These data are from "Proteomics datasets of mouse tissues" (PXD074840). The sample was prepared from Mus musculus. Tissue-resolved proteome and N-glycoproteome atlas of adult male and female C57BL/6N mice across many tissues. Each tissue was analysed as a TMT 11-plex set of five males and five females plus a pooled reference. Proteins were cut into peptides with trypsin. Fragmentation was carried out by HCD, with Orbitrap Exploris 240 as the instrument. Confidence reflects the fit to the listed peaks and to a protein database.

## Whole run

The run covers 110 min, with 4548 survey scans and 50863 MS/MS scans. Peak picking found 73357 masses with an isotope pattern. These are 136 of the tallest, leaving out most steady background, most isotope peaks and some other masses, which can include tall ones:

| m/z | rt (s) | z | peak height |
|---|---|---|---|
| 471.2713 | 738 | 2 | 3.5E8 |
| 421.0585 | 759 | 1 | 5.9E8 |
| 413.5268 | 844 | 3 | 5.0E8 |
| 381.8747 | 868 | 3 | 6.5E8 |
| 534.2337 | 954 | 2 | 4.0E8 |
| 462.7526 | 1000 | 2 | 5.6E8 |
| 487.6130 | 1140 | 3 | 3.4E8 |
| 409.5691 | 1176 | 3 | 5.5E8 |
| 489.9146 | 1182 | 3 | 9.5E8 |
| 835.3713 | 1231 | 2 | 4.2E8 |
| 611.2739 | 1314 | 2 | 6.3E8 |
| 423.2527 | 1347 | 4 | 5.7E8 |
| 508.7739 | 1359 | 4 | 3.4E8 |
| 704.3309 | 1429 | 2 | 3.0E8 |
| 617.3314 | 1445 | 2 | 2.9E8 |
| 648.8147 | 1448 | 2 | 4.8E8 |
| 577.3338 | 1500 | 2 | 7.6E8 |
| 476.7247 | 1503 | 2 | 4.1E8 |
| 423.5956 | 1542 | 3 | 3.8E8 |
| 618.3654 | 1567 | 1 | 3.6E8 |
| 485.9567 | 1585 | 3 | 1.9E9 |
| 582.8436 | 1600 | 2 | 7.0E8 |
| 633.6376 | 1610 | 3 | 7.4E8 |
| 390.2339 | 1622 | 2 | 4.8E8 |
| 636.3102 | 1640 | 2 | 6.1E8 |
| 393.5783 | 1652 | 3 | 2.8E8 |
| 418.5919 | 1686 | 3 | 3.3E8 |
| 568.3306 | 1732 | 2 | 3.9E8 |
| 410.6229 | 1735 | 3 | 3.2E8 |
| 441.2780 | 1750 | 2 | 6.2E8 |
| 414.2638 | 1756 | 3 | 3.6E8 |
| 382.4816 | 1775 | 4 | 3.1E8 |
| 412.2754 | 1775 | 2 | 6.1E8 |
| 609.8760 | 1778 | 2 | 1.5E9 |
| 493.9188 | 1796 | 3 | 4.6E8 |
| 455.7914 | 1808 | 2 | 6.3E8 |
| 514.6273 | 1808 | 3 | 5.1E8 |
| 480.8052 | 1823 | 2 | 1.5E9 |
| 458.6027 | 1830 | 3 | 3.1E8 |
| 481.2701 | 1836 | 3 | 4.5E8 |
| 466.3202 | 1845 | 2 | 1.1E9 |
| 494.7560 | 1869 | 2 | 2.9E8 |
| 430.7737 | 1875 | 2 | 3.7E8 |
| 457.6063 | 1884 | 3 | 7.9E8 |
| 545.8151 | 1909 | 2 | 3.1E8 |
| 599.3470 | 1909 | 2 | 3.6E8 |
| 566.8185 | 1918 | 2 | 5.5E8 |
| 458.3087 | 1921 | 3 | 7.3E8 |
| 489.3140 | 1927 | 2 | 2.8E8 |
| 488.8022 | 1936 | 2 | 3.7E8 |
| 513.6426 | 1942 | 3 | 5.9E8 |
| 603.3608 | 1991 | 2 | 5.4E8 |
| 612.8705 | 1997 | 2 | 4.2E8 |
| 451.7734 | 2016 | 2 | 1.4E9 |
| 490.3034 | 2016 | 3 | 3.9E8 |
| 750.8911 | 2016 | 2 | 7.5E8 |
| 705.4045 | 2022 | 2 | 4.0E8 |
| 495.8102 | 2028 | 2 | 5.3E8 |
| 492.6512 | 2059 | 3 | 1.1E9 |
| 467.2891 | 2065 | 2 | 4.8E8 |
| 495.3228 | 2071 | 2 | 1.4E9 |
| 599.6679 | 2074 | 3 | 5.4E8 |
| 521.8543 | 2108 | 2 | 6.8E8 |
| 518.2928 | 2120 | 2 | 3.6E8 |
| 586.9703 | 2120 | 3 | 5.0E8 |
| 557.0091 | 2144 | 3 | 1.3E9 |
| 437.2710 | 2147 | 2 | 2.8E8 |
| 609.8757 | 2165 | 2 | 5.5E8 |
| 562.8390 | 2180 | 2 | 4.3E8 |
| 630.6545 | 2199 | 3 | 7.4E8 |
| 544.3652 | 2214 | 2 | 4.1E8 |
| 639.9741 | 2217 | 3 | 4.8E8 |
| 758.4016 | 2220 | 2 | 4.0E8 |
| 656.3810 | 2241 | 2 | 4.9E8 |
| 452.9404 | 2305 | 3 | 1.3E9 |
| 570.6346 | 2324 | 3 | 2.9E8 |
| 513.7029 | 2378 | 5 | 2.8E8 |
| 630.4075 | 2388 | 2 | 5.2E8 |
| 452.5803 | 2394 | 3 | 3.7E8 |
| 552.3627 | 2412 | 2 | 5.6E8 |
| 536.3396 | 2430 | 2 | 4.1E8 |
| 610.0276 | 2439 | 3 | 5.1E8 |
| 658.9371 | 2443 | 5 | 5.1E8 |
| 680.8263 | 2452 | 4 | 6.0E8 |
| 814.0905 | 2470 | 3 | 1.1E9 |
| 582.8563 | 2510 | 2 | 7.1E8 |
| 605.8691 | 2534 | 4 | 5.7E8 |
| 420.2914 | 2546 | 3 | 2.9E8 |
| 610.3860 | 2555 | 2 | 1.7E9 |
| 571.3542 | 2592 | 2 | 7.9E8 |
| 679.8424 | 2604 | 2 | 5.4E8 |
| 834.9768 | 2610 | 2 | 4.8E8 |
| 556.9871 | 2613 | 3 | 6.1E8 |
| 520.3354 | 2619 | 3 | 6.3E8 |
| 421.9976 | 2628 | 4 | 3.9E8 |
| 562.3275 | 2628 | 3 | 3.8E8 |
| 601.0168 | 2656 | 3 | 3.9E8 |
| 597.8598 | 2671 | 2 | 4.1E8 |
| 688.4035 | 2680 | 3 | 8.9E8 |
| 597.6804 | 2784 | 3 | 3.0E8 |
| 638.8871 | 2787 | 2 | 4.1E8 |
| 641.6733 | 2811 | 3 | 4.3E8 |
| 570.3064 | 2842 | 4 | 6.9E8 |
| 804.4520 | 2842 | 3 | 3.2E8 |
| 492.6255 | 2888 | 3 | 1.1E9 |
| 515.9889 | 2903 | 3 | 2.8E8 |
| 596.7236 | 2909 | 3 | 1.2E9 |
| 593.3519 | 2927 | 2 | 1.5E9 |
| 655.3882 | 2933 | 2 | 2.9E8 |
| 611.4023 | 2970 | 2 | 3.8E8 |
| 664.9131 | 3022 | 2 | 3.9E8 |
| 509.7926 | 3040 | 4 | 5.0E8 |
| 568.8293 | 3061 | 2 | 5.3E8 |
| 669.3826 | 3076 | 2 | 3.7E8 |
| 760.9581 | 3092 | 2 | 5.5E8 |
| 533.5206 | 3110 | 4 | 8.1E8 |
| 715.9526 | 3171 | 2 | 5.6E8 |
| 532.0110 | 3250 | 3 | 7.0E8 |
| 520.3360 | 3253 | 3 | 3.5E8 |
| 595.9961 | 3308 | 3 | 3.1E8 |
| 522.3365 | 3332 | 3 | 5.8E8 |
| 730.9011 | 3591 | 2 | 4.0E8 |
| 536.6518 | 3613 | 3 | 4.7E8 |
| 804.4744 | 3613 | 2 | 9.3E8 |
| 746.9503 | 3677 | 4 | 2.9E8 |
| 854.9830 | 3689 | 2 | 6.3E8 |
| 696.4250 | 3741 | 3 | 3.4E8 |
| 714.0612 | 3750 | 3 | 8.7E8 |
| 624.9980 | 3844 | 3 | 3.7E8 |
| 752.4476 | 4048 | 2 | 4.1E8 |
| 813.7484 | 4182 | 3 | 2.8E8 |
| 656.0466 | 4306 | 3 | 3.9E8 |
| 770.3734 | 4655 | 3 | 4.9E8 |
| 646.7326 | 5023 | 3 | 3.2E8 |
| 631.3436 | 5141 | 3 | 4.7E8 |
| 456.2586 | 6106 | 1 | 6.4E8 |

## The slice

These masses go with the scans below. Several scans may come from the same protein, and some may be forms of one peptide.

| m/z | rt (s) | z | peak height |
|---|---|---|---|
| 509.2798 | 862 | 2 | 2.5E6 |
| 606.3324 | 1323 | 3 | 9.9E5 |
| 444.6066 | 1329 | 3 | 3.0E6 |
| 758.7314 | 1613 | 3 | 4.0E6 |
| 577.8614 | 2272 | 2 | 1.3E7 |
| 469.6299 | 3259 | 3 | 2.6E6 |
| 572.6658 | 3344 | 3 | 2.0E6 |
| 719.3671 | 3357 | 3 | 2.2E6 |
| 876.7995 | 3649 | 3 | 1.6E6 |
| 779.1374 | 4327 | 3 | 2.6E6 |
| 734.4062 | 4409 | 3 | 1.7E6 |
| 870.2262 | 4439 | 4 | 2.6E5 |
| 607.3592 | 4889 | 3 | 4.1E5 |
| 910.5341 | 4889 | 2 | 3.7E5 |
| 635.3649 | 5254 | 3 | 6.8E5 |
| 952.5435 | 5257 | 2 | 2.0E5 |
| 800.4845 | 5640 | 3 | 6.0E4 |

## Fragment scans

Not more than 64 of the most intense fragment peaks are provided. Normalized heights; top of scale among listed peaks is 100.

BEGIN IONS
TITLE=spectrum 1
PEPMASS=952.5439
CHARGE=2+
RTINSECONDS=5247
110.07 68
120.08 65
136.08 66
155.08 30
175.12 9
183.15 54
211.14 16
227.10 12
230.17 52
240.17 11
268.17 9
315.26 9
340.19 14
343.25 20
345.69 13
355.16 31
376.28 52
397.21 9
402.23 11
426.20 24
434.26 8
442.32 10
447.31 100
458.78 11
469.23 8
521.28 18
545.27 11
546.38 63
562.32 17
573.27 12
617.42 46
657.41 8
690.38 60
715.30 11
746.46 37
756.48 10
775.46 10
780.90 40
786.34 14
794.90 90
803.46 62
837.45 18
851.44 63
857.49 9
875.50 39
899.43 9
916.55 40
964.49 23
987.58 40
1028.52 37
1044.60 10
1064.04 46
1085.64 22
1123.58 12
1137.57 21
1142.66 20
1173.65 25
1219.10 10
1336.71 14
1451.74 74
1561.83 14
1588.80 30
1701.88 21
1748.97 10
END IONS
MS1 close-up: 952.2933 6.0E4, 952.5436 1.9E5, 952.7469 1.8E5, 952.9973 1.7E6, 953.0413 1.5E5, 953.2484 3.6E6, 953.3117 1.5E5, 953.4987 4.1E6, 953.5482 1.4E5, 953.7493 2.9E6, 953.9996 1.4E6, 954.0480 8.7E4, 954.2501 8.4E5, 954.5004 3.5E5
Proposed peptide: (+229.16)-IVQSVIQTAVDQFAR (confidence 90%)
What each peak is:
175.12: y1
521.28: y4
1561.83: y14
343.25: b1
442.32: b2
657.41: b4
756.48: b5
315.26: a1
120.08: F immonium
230.17: whole tag

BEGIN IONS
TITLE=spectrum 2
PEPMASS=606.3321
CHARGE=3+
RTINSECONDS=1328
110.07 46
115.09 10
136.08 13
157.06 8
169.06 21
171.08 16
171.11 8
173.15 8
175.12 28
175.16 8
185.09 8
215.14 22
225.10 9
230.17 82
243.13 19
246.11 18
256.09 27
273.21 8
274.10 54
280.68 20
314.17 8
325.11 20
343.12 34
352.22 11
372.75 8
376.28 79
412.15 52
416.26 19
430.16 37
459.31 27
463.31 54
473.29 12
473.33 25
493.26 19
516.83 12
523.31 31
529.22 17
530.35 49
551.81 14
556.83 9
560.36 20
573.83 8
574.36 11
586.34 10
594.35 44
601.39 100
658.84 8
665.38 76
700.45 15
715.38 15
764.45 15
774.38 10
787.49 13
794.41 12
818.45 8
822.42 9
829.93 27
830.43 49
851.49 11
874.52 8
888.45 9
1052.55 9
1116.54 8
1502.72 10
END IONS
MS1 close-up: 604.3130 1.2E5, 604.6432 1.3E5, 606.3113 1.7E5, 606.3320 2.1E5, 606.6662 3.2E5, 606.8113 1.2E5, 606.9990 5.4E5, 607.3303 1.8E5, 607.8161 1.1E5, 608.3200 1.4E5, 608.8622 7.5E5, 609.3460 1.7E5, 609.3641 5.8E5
Proposed peptide: (+229.16)-AVGEEQRSEEPK(+229.16) (confidence 90%)
What each peak is:
376.28: y1
473.33: y2
818.45: y5
551.81: y7 2+
586.34: b4
715.38: b5
273.21: a1
230.17: whole tag

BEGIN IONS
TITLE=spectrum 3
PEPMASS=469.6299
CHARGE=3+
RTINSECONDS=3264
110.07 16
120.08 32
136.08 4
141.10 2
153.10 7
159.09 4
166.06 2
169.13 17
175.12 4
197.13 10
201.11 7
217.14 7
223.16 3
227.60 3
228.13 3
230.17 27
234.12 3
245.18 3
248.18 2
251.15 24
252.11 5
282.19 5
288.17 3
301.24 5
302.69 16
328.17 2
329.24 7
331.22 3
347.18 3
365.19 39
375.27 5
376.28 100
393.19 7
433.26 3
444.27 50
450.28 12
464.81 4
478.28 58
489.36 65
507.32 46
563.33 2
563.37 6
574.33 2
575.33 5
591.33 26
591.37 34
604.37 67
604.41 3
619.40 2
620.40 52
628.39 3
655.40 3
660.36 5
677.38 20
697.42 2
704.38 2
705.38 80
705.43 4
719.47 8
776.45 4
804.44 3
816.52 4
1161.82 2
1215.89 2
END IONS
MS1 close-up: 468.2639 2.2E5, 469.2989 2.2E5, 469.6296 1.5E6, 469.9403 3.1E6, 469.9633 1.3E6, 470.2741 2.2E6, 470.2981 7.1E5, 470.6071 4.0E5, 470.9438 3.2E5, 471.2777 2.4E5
Proposed peptide: IHNLIPVMLK(+229.16) (confidence 99%)
What each peak is:
376.28: y1
489.36: y2
245.18: y2 2+
620.40: y3
719.47: y4
816.52: y5
251.15: b2
365.19: b3
478.28: b4
347.18: b3-H2O
574.33: b5-NH3
223.16: a2
450.28: a4
169.13: int(PV-CO)
197.13: int(PV)
228.13: int(NL)
252.11: int(HN)
328.17: int(PVM)
110.07: H immonium
230.17: whole tag

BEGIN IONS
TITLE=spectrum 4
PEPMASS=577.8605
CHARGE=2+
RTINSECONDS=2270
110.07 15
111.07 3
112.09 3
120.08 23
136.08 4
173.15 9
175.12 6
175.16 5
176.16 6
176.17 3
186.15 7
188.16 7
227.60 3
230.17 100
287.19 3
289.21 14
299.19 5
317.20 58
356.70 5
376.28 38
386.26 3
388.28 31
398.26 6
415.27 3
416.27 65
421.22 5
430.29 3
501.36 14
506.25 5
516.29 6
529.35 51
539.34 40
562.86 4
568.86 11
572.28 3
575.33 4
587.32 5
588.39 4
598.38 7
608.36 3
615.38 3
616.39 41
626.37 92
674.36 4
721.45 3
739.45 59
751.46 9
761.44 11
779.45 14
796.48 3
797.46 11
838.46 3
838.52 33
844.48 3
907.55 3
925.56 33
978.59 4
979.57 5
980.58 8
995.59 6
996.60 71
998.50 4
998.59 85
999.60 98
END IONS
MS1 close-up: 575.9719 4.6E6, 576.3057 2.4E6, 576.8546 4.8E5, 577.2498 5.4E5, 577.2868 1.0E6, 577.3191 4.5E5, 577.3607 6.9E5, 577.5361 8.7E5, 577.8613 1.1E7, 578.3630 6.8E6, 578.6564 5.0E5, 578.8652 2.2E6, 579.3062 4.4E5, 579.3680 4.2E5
Proposed peptide: unassigned

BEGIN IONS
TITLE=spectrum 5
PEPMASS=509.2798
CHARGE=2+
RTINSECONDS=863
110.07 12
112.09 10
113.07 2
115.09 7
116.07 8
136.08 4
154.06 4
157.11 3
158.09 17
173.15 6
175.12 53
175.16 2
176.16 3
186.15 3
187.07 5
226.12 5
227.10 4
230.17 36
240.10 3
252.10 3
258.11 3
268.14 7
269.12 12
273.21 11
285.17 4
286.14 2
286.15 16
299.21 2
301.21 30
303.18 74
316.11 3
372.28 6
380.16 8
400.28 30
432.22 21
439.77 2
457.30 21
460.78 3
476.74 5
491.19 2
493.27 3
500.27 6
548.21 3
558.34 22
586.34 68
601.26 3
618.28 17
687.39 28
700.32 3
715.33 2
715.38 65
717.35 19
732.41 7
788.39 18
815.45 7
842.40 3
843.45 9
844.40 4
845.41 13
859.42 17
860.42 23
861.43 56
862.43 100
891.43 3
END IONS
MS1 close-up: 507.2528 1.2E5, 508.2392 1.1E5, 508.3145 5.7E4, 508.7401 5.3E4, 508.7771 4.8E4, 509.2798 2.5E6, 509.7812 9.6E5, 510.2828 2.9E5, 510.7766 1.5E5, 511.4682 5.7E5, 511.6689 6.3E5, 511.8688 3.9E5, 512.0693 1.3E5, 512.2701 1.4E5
Proposed peptide: (+229.16)-AVGEEQR (confidence 99%)
What each peak is:
175.12: y1
303.18: y2
432.22: y3
618.28: y5
717.35: y6
301.21: b1
400.28: b2
457.30: b3
586.34: b4
715.38: b5
843.45: b6
157.11: y1-H2O
158.09: y1-NH3
285.17: y2-H2O
286.15: y2-NH3
601.26: y5-NH3
700.32: y6-NH3
273.21: a1
372.28: a2
558.34: a4
687.39: a5
815.45: a6
500.27: precursor-H2O 2+
187.07: int(GE)
240.10: int(EQ-H2O)
258.11: int(EQ)
286.14: int(VGE)
316.11: int(GEE)
112.09: R-NH3 immonium
230.17: whole tag

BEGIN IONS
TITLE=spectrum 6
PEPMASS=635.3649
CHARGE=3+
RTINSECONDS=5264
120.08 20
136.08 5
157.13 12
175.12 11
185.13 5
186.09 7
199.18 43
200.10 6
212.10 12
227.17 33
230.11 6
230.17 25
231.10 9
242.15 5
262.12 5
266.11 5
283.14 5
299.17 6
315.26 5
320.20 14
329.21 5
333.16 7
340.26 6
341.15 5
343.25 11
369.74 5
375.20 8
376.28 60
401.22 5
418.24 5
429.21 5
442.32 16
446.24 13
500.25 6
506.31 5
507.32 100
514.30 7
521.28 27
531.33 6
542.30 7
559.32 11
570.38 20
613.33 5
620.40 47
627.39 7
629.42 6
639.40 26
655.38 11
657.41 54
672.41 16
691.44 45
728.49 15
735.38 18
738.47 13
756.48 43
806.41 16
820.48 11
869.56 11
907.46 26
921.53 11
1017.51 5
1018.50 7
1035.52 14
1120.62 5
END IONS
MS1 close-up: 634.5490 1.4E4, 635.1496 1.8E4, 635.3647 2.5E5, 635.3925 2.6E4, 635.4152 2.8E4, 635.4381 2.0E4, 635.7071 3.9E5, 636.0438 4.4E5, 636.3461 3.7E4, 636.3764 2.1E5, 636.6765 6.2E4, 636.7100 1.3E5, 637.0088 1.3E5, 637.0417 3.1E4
The same neutral mass as scan 1, in a different charge state and at about the same time. Shared peaks include that scan's b1, b2, b4, b5, y1 and y4.
Proposed peptide: (+229.16)-IVQSVIQTAVDQFAR (confidence 99%)
What each peak is:
175.12: y1
521.28: y4
735.38: y6
806.41: y7
907.46: y8
1035.52: y9
343.25: b1
442.32: b2
570.38: b3
657.41: b4
756.48: b5
869.56: b6
1017.51: y9-H2O
1018.50: y9-NH3
639.40: b4-H2O
738.47: b5-H2O
315.26: a1
629.42: a4
728.49: a5
120.08: F immonium
230.17: whole tag

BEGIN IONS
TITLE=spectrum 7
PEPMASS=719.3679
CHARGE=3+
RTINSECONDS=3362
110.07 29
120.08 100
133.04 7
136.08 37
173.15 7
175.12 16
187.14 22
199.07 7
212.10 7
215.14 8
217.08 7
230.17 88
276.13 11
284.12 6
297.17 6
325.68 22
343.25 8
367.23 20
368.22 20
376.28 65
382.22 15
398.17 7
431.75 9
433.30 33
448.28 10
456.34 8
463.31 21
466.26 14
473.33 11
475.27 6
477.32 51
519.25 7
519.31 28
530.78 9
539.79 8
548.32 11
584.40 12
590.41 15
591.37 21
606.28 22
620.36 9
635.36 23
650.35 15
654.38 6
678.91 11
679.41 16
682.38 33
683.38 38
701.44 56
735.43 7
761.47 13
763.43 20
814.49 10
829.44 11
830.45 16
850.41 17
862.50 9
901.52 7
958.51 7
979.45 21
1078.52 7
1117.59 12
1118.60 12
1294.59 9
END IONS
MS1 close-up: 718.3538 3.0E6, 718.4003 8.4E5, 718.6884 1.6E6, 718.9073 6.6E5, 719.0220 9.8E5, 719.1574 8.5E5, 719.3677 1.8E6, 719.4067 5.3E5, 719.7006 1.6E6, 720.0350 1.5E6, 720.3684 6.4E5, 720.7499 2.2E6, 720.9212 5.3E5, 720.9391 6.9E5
Proposed peptide: (+229.16)-HPEGIVSEVEMLSSQER (confidence 99%)
What each peak is:
175.12: y1
519.25: y4
606.28: y5
850.41: y7
979.45: y8
1078.52: y9
1294.59: y11
367.23: b1
297.17: b3 2+
650.35: b4
325.68: b4 2+
763.43: b5
382.22: b5 2+
862.50: b6
431.75: b6 2+
475.27: b7 2+
539.79: b8 2+
466.26: b7-H2O 2+
530.78: b8-H2O 2+
735.43: a5
284.12: int(PEG)
110.07: H immonium
230.17: whole tag

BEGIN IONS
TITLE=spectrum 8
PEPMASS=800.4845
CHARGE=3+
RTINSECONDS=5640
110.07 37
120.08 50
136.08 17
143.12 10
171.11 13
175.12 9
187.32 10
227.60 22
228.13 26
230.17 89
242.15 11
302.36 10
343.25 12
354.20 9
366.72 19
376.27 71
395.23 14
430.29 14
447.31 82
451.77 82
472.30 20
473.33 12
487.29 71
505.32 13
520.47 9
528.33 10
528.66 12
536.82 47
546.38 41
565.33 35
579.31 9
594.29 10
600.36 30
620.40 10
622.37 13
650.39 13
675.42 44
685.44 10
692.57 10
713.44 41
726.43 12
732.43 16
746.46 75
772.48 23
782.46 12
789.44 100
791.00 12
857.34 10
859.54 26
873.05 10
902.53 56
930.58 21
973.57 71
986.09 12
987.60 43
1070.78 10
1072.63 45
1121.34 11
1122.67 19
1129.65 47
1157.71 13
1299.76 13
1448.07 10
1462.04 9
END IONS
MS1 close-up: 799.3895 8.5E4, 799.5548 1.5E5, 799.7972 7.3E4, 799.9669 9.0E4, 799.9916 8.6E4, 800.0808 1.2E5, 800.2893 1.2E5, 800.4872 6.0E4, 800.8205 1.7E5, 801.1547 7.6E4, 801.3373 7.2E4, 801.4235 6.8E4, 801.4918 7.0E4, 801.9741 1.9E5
Proposed peptide: (+229.16)-LANFGGLAVGLGIGALAEVAK(+229.16) (confidence 99%)
What each peak is:
376.27: y1
447.31: y2
546.38: y3
675.42: y4
746.46: y5
859.54: y6
930.58: y7
987.60: y8
1157.71: y10
343.25: b1
528.33: b3
732.43: b5
789.44: b6
902.53: b7
973.57: b8
1072.63: b9
1129.65: b10
1299.76: b12
430.29: y2-NH3
143.12: int(GL-CO)
171.11: int(GL)
228.13: int(GGL)
242.15: int(GLA)
120.08: F immonium
230.17: whole tag

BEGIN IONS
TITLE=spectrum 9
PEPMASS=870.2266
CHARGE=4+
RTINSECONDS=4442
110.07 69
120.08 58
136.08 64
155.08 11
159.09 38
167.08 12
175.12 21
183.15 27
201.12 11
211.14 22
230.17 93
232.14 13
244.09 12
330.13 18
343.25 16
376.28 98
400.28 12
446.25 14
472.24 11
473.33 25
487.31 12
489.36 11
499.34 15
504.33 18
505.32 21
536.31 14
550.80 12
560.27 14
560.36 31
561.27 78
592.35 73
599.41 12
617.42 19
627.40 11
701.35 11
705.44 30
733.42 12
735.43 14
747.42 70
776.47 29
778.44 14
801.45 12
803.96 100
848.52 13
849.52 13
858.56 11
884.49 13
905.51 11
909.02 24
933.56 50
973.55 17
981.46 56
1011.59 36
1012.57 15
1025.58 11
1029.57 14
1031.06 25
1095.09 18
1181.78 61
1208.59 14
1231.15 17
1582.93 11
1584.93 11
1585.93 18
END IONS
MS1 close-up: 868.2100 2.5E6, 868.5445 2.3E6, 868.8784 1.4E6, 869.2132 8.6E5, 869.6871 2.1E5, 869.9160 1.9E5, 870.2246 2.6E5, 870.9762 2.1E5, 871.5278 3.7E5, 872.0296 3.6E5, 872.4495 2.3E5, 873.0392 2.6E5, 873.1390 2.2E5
Proposed peptide: (+229.16)-LSADYEK(+229.16)VELPLEDQVGDLEALSEK(+229.16) (confidence 99%)
What each peak is:
376.28: y1
505.32: y2
592.35: y3
705.44: y4
776.47: y5
905.51: y6
343.25: b1
747.42: b9 2+
803.96: b10 2+
909.02: b12 2+
973.55: b13 2+
1031.06: b14 2+
1095.09: b15 2+
487.31: y2-H2O
473.33: a3
136.08: Y immonium
230.17: whole tag

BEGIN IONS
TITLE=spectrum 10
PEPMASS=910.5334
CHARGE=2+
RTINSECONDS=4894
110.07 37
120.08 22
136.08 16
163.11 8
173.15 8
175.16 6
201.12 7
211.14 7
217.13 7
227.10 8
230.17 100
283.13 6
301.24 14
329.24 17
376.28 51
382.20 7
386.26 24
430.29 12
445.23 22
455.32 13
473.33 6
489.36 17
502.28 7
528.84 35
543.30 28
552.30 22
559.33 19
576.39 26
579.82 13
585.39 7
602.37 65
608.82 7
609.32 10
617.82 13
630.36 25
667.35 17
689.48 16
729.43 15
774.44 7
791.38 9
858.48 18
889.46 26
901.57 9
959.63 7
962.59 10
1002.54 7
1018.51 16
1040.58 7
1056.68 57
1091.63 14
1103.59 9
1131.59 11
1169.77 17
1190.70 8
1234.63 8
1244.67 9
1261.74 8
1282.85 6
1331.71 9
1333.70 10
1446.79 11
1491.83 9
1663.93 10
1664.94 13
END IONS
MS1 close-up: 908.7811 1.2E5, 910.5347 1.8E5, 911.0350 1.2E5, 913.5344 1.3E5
Proposed peptide: (+229.16)-VTEAVEC(+57.02)LLSLK(+229.16) (confidence 99%)
What each peak is:
376.28: y1
489.36: y2
576.39: y3
689.48: y4
962.59: y6
1091.63: y7
1190.70: y8
1261.74: y9
1491.83: y11
329.24: b1
430.29: b2
559.33: b3
630.36: b4
729.43: b5
858.48: b6
1018.51: b7
1131.59: b8
1244.67: b9
1331.71: b10
301.24: a1
602.37: a4
1103.59: a8
230.17: whole tag

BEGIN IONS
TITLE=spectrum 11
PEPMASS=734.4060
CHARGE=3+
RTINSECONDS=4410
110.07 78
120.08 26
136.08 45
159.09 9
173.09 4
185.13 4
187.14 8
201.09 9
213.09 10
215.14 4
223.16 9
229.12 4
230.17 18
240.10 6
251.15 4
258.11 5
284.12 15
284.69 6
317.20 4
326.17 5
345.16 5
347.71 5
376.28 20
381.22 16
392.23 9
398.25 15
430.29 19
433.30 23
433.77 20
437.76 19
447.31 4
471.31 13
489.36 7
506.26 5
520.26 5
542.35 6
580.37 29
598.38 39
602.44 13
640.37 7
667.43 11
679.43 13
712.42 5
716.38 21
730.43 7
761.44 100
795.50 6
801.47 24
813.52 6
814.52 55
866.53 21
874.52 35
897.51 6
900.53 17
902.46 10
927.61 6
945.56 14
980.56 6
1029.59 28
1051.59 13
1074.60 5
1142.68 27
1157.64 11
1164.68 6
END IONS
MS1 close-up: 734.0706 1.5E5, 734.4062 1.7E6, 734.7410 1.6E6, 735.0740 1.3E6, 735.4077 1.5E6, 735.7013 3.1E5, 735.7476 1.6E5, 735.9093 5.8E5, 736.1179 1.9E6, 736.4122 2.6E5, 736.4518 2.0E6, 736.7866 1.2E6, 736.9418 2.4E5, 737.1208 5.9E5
Proposed peptide: (+229.16)-ALQSTAVEQFSMVFGK(+229.16) (confidence 99%)
What each peak is:
376.28: y1
433.30: y2
580.37: y3
679.43: y4
897.51: y6
542.35: b3
730.43: b5
801.47: b6
900.53: b7
1157.64: b9
712.42: b5-H2O
120.08: F immonium
230.17: whole tag

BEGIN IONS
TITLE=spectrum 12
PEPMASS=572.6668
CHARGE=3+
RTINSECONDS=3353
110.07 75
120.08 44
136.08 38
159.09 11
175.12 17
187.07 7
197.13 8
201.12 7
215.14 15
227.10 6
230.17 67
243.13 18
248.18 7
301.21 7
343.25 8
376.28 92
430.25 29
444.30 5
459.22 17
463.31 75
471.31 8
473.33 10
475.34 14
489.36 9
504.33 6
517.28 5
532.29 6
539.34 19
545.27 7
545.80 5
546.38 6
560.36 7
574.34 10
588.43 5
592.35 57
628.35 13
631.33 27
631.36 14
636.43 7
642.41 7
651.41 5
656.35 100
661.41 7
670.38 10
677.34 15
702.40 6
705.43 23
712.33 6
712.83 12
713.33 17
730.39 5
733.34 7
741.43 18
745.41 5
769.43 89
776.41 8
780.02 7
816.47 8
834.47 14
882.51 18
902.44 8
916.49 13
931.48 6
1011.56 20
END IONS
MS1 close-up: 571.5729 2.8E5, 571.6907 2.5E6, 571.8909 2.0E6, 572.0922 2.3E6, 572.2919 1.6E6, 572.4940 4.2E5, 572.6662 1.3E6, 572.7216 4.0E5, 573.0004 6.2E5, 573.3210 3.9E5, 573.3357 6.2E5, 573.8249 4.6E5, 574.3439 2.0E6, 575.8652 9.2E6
Proposed peptide: (+229.16)-AEPEILELESK(+229.16) (confidence 99%)
What each peak is:
376.28: y1
463.31: y2
592.35: y3
705.43: y4
834.47: y5
301.21: b1
430.25: b2
656.35: b4
769.43: b5
882.51: b6
1011.56: b7
574.34: y3-H2O
816.47: y5-H2O
628.35: a4
741.43: a5
215.14: int(EI-CO)
227.10: int(EP)
243.13: int(EI)
230.17: whole tag

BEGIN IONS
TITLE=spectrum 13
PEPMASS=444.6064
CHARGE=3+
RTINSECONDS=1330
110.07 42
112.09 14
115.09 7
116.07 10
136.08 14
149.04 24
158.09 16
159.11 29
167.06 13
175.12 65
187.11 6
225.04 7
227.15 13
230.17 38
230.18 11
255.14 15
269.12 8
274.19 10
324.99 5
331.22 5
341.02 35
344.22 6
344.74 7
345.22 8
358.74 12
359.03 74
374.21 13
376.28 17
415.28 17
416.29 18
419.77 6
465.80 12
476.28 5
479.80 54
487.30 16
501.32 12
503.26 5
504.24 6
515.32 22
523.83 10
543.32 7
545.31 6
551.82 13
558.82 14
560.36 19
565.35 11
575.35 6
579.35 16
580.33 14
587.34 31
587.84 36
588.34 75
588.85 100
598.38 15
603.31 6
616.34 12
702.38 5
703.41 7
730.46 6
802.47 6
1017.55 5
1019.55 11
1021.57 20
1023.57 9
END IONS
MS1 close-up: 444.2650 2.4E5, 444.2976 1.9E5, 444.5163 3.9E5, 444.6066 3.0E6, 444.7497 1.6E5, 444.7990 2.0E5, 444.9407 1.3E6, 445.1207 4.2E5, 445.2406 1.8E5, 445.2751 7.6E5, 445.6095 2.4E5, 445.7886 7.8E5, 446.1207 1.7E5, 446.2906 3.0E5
Proposed peptide: (+229.16)-EK(+229.16)LEAQR (confidence 99%)
What each peak is:
175.12: y1
374.21: y3
503.26: y4
616.34: y5
487.30: y6 2+
358.74: b2 2+
415.28: b3 2+
479.80: b4 2+
515.32: b5 2+
579.35: b6 2+
158.09: y1-NH3
331.22: a1
112.09: R-NH3 immonium
230.17: whole tag

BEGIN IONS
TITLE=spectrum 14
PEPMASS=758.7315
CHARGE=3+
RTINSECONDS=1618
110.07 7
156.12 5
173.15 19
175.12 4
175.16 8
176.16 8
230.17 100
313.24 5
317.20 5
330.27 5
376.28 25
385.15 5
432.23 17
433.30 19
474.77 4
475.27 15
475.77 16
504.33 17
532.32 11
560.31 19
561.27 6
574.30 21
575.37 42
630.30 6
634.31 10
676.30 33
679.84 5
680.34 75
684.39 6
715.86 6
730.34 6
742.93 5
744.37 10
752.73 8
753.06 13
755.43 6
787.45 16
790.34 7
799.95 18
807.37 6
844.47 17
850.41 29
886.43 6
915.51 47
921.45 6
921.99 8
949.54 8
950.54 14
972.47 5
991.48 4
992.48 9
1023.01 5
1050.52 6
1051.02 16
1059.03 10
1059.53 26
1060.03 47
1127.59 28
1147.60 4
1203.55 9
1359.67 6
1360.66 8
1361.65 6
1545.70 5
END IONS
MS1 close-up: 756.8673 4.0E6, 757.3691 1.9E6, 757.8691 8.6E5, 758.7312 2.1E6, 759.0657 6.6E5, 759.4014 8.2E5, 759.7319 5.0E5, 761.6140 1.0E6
Proposed peptide: (+229.16)-SDEDNK(+229.16)PDAGPDAAGK(+229.16) (confidence 99%)
What each peak is:
376.28: y1
433.30: y2
504.33: y3
575.37: y4
787.45: y6
844.47: y7
915.51: y8
1127.59: y10
742.93: y11 2+
799.95: y12 2+
921.99: y14 2+
317.20: b1
432.23: b2
561.27: b3
676.30: b4
790.34: b5
1147.60: b6
574.30: b6 2+
1359.67: b8
680.34: b8 2+
715.86: b9 2+
744.37: b10 2+
850.41: b12 2+
921.45: b14 2+
752.73: precursor-H2O 3+
753.06: precursor-NH3 3+
684.39: int(DNK(+229.16)P)
230.17: whole tag

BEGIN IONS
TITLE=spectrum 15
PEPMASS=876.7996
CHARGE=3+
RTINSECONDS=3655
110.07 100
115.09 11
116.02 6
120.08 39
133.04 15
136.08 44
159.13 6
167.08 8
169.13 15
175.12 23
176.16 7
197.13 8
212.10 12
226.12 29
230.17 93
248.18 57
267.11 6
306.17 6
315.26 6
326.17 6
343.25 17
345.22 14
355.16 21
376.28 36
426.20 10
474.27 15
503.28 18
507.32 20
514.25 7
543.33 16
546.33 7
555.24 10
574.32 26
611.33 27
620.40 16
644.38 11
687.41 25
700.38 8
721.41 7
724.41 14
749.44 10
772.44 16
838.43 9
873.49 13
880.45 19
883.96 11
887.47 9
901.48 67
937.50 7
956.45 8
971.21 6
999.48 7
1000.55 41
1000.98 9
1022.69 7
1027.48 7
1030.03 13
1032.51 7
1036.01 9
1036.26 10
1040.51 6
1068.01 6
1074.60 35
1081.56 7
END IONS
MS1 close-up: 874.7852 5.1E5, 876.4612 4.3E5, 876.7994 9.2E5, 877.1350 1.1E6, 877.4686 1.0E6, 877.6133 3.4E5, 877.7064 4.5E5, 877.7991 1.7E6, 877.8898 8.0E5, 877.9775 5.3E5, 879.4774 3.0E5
Proposed peptide: (+229.16)-LAETQEVPQEAEPVEELMK(+229.16) (confidence 99%)
What each peak is:
376.28: y1
507.32: y2
620.40: y3
749.44: y4
1074.60: y7
343.25: b1
543.33: b3
644.38: b4
772.44: b5
901.48: b6
1000.55: b7
315.26: a1
873.49: a6
326.17: int(EVP)
355.16: int(PQE)
426.20: int(PQEA)
555.24: int(PQEAE)
230.17: whole tag

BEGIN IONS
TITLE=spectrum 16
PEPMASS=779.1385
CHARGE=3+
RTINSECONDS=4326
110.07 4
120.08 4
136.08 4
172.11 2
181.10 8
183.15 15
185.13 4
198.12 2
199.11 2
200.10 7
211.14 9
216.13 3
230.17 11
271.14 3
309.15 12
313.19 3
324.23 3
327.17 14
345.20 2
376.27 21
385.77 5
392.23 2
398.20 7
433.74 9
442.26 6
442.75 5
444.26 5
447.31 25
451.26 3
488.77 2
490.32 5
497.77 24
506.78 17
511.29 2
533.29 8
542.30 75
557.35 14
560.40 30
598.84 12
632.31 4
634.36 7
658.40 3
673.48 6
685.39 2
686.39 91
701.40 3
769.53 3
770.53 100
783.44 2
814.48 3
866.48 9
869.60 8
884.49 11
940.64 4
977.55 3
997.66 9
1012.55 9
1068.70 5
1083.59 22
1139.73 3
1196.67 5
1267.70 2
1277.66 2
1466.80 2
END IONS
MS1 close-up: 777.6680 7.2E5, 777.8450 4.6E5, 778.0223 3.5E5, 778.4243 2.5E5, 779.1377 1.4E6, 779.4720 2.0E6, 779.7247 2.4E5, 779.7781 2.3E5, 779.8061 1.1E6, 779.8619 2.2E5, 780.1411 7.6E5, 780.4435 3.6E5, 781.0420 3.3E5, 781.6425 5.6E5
Proposed peptide: (+229.16)-DVLEPTQALAAGAVPILAK(+229.16) (confidence 99%)
What each peak is:
376.27: y1
447.31: y2
560.40: y3
673.48: y4
770.53: y5
385.77: y5 2+
869.60: y6
940.64: y7
997.66: y8
1068.70: y9
1139.73: y10
345.20: b1
444.26: b2
557.35: b3
686.39: b4
783.44: b5
884.49: b6
1012.55: b7
1083.59: b8
1196.67: b9
1267.70: b10
1466.80: b13
866.48: b6-H2O
658.40: a4
172.11: int(QA-CO)
181.10: int(PT-H2O)
183.15: int(PI-CO)
185.13: int(AL)
199.11: int(PT)
200.10: int(QA)
211.14: int(PI)
271.14: int(AAGA)
309.15: int(PTQ-H2O)
313.19: int(QAL)
324.23: int(PIL)
327.17: int(PTQ)
398.20: int(PTQA)
511.29: int(PTQAL)
230.17: whole tag

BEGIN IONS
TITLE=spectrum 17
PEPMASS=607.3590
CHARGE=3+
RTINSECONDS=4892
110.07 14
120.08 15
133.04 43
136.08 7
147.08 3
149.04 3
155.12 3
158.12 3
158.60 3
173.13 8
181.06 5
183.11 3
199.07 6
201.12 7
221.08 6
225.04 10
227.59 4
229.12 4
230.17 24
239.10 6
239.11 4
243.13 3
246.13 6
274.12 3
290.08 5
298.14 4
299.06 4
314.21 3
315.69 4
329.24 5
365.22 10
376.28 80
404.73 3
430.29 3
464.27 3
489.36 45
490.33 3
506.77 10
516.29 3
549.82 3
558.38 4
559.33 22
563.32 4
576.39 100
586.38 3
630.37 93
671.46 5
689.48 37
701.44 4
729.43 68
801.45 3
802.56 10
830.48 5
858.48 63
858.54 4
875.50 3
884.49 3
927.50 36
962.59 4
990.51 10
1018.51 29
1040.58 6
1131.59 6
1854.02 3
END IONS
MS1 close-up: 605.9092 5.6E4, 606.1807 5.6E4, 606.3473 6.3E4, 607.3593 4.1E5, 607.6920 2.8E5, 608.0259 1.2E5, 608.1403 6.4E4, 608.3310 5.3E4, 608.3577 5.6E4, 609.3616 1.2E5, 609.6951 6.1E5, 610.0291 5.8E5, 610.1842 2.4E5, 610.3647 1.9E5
Same neutral mass as scan 10, in a different charge state and at about the same time. Recurring here: that scan's b6, b7, b8, y1, y2, y3, y4 and y6.
Proposed peptide: (+229.16)-VTEAVEC(+57.02)LLSLK(+229.16) (confidence 99%)
What each peak is:
376.28: y1
489.36: y2
576.39: y3
689.48: y4
802.56: y5
962.59: y6
464.27: y10 3+
329.24: b1
430.29: b2
559.33: b3
630.37: b4
729.43: b5
858.48: b6
1018.51: b7
1131.59: b8
558.38: y3-H2O
671.46: y4-H2O
701.44: a5
830.48: a6
990.51: a7
173.13: int(LS-CO)
183.11: int(LS-H2O)
201.12: int(LS)
229.12: int(VE)
246.13: int(C(+57.02)L-CO)
274.12: int(C(+57.02)L)
290.08: int(EC(+57.02))
314.21: int(LLS)
133.04: C(cam) immonium
230.17: whole tag

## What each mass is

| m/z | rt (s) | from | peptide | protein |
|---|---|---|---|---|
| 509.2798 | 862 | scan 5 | (+229.16)-AVGEEQR | Akap12 |
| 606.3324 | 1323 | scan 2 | (+229.16)-AVGEEQRSEEPK(+229.16) | Akap12 |
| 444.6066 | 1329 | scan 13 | (+229.16)-EK(+229.16)LEAQR | Akap12 |
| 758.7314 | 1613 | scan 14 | (+229.16)-SDEDNK(+229.16)PDAGPDAAGK(+229.16) | Akap12 |
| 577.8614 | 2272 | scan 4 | not assigned | - |
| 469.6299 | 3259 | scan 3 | IHNLIPVMLK(+229.16) | Coq8a |
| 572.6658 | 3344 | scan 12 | (+229.16)-AEPEILELESK(+229.16) | Akap12 |
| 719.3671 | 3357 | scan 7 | (+229.16)-HPEGIVSEVEMLSSQER | Akap12 |
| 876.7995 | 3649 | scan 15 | (+229.16)-LAETQEVPQEAEPVEELMK(+229.16) | Akap12 |
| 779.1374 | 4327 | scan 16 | (+229.16)-DVLEPTQALAAGAVPILAK(+229.16) | Akap12 |
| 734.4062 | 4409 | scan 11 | (+229.16)-ALQSTAVEQFSMVFGK(+229.16) | Coq8a |
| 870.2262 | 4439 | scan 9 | (+229.16)-LSADYEK(+229.16)VELPLEDQVGDLEALSEK(+229.16) | Akap12 |
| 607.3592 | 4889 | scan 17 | (+229.16)-VTEAVEC(+57.02)LLSLK(+229.16) | Eprs1 |
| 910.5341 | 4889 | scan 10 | (+229.16)-VTEAVEC(+57.02)LLSLK(+229.16) | Eprs1 |
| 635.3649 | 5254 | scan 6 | (+229.16)-IVQSVIQTAVDQFAR | Akap12 |
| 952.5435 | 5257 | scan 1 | (+229.16)-IVQSVIQTAVDQFAR | Akap12 |
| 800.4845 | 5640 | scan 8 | (+229.16)-LANFGGLAVGLGIGALAEVAK(+229.16) | Coq8a |

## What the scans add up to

- Scans 1, 2, 5, 6, 7, 9, 12, 13, 14, 15 and 16: 10 peptides of A-kinase anchor protein 12 (Akap12, Q9WTQ5). These scans cover residues 349-373, 431-449, 476-492, 645-656, 838-844, 1208-1226, 1469-1484, 1495-1505 and 1509-1523 of its 1684 residues.
- Scans 3, 8 and 11: 3 peptides of Atypical kinase COQ8A, mitochondrial (Coq8a, Q60936). These scans cover residues 42-57, 211-231 and 584-593 of its 645 residues.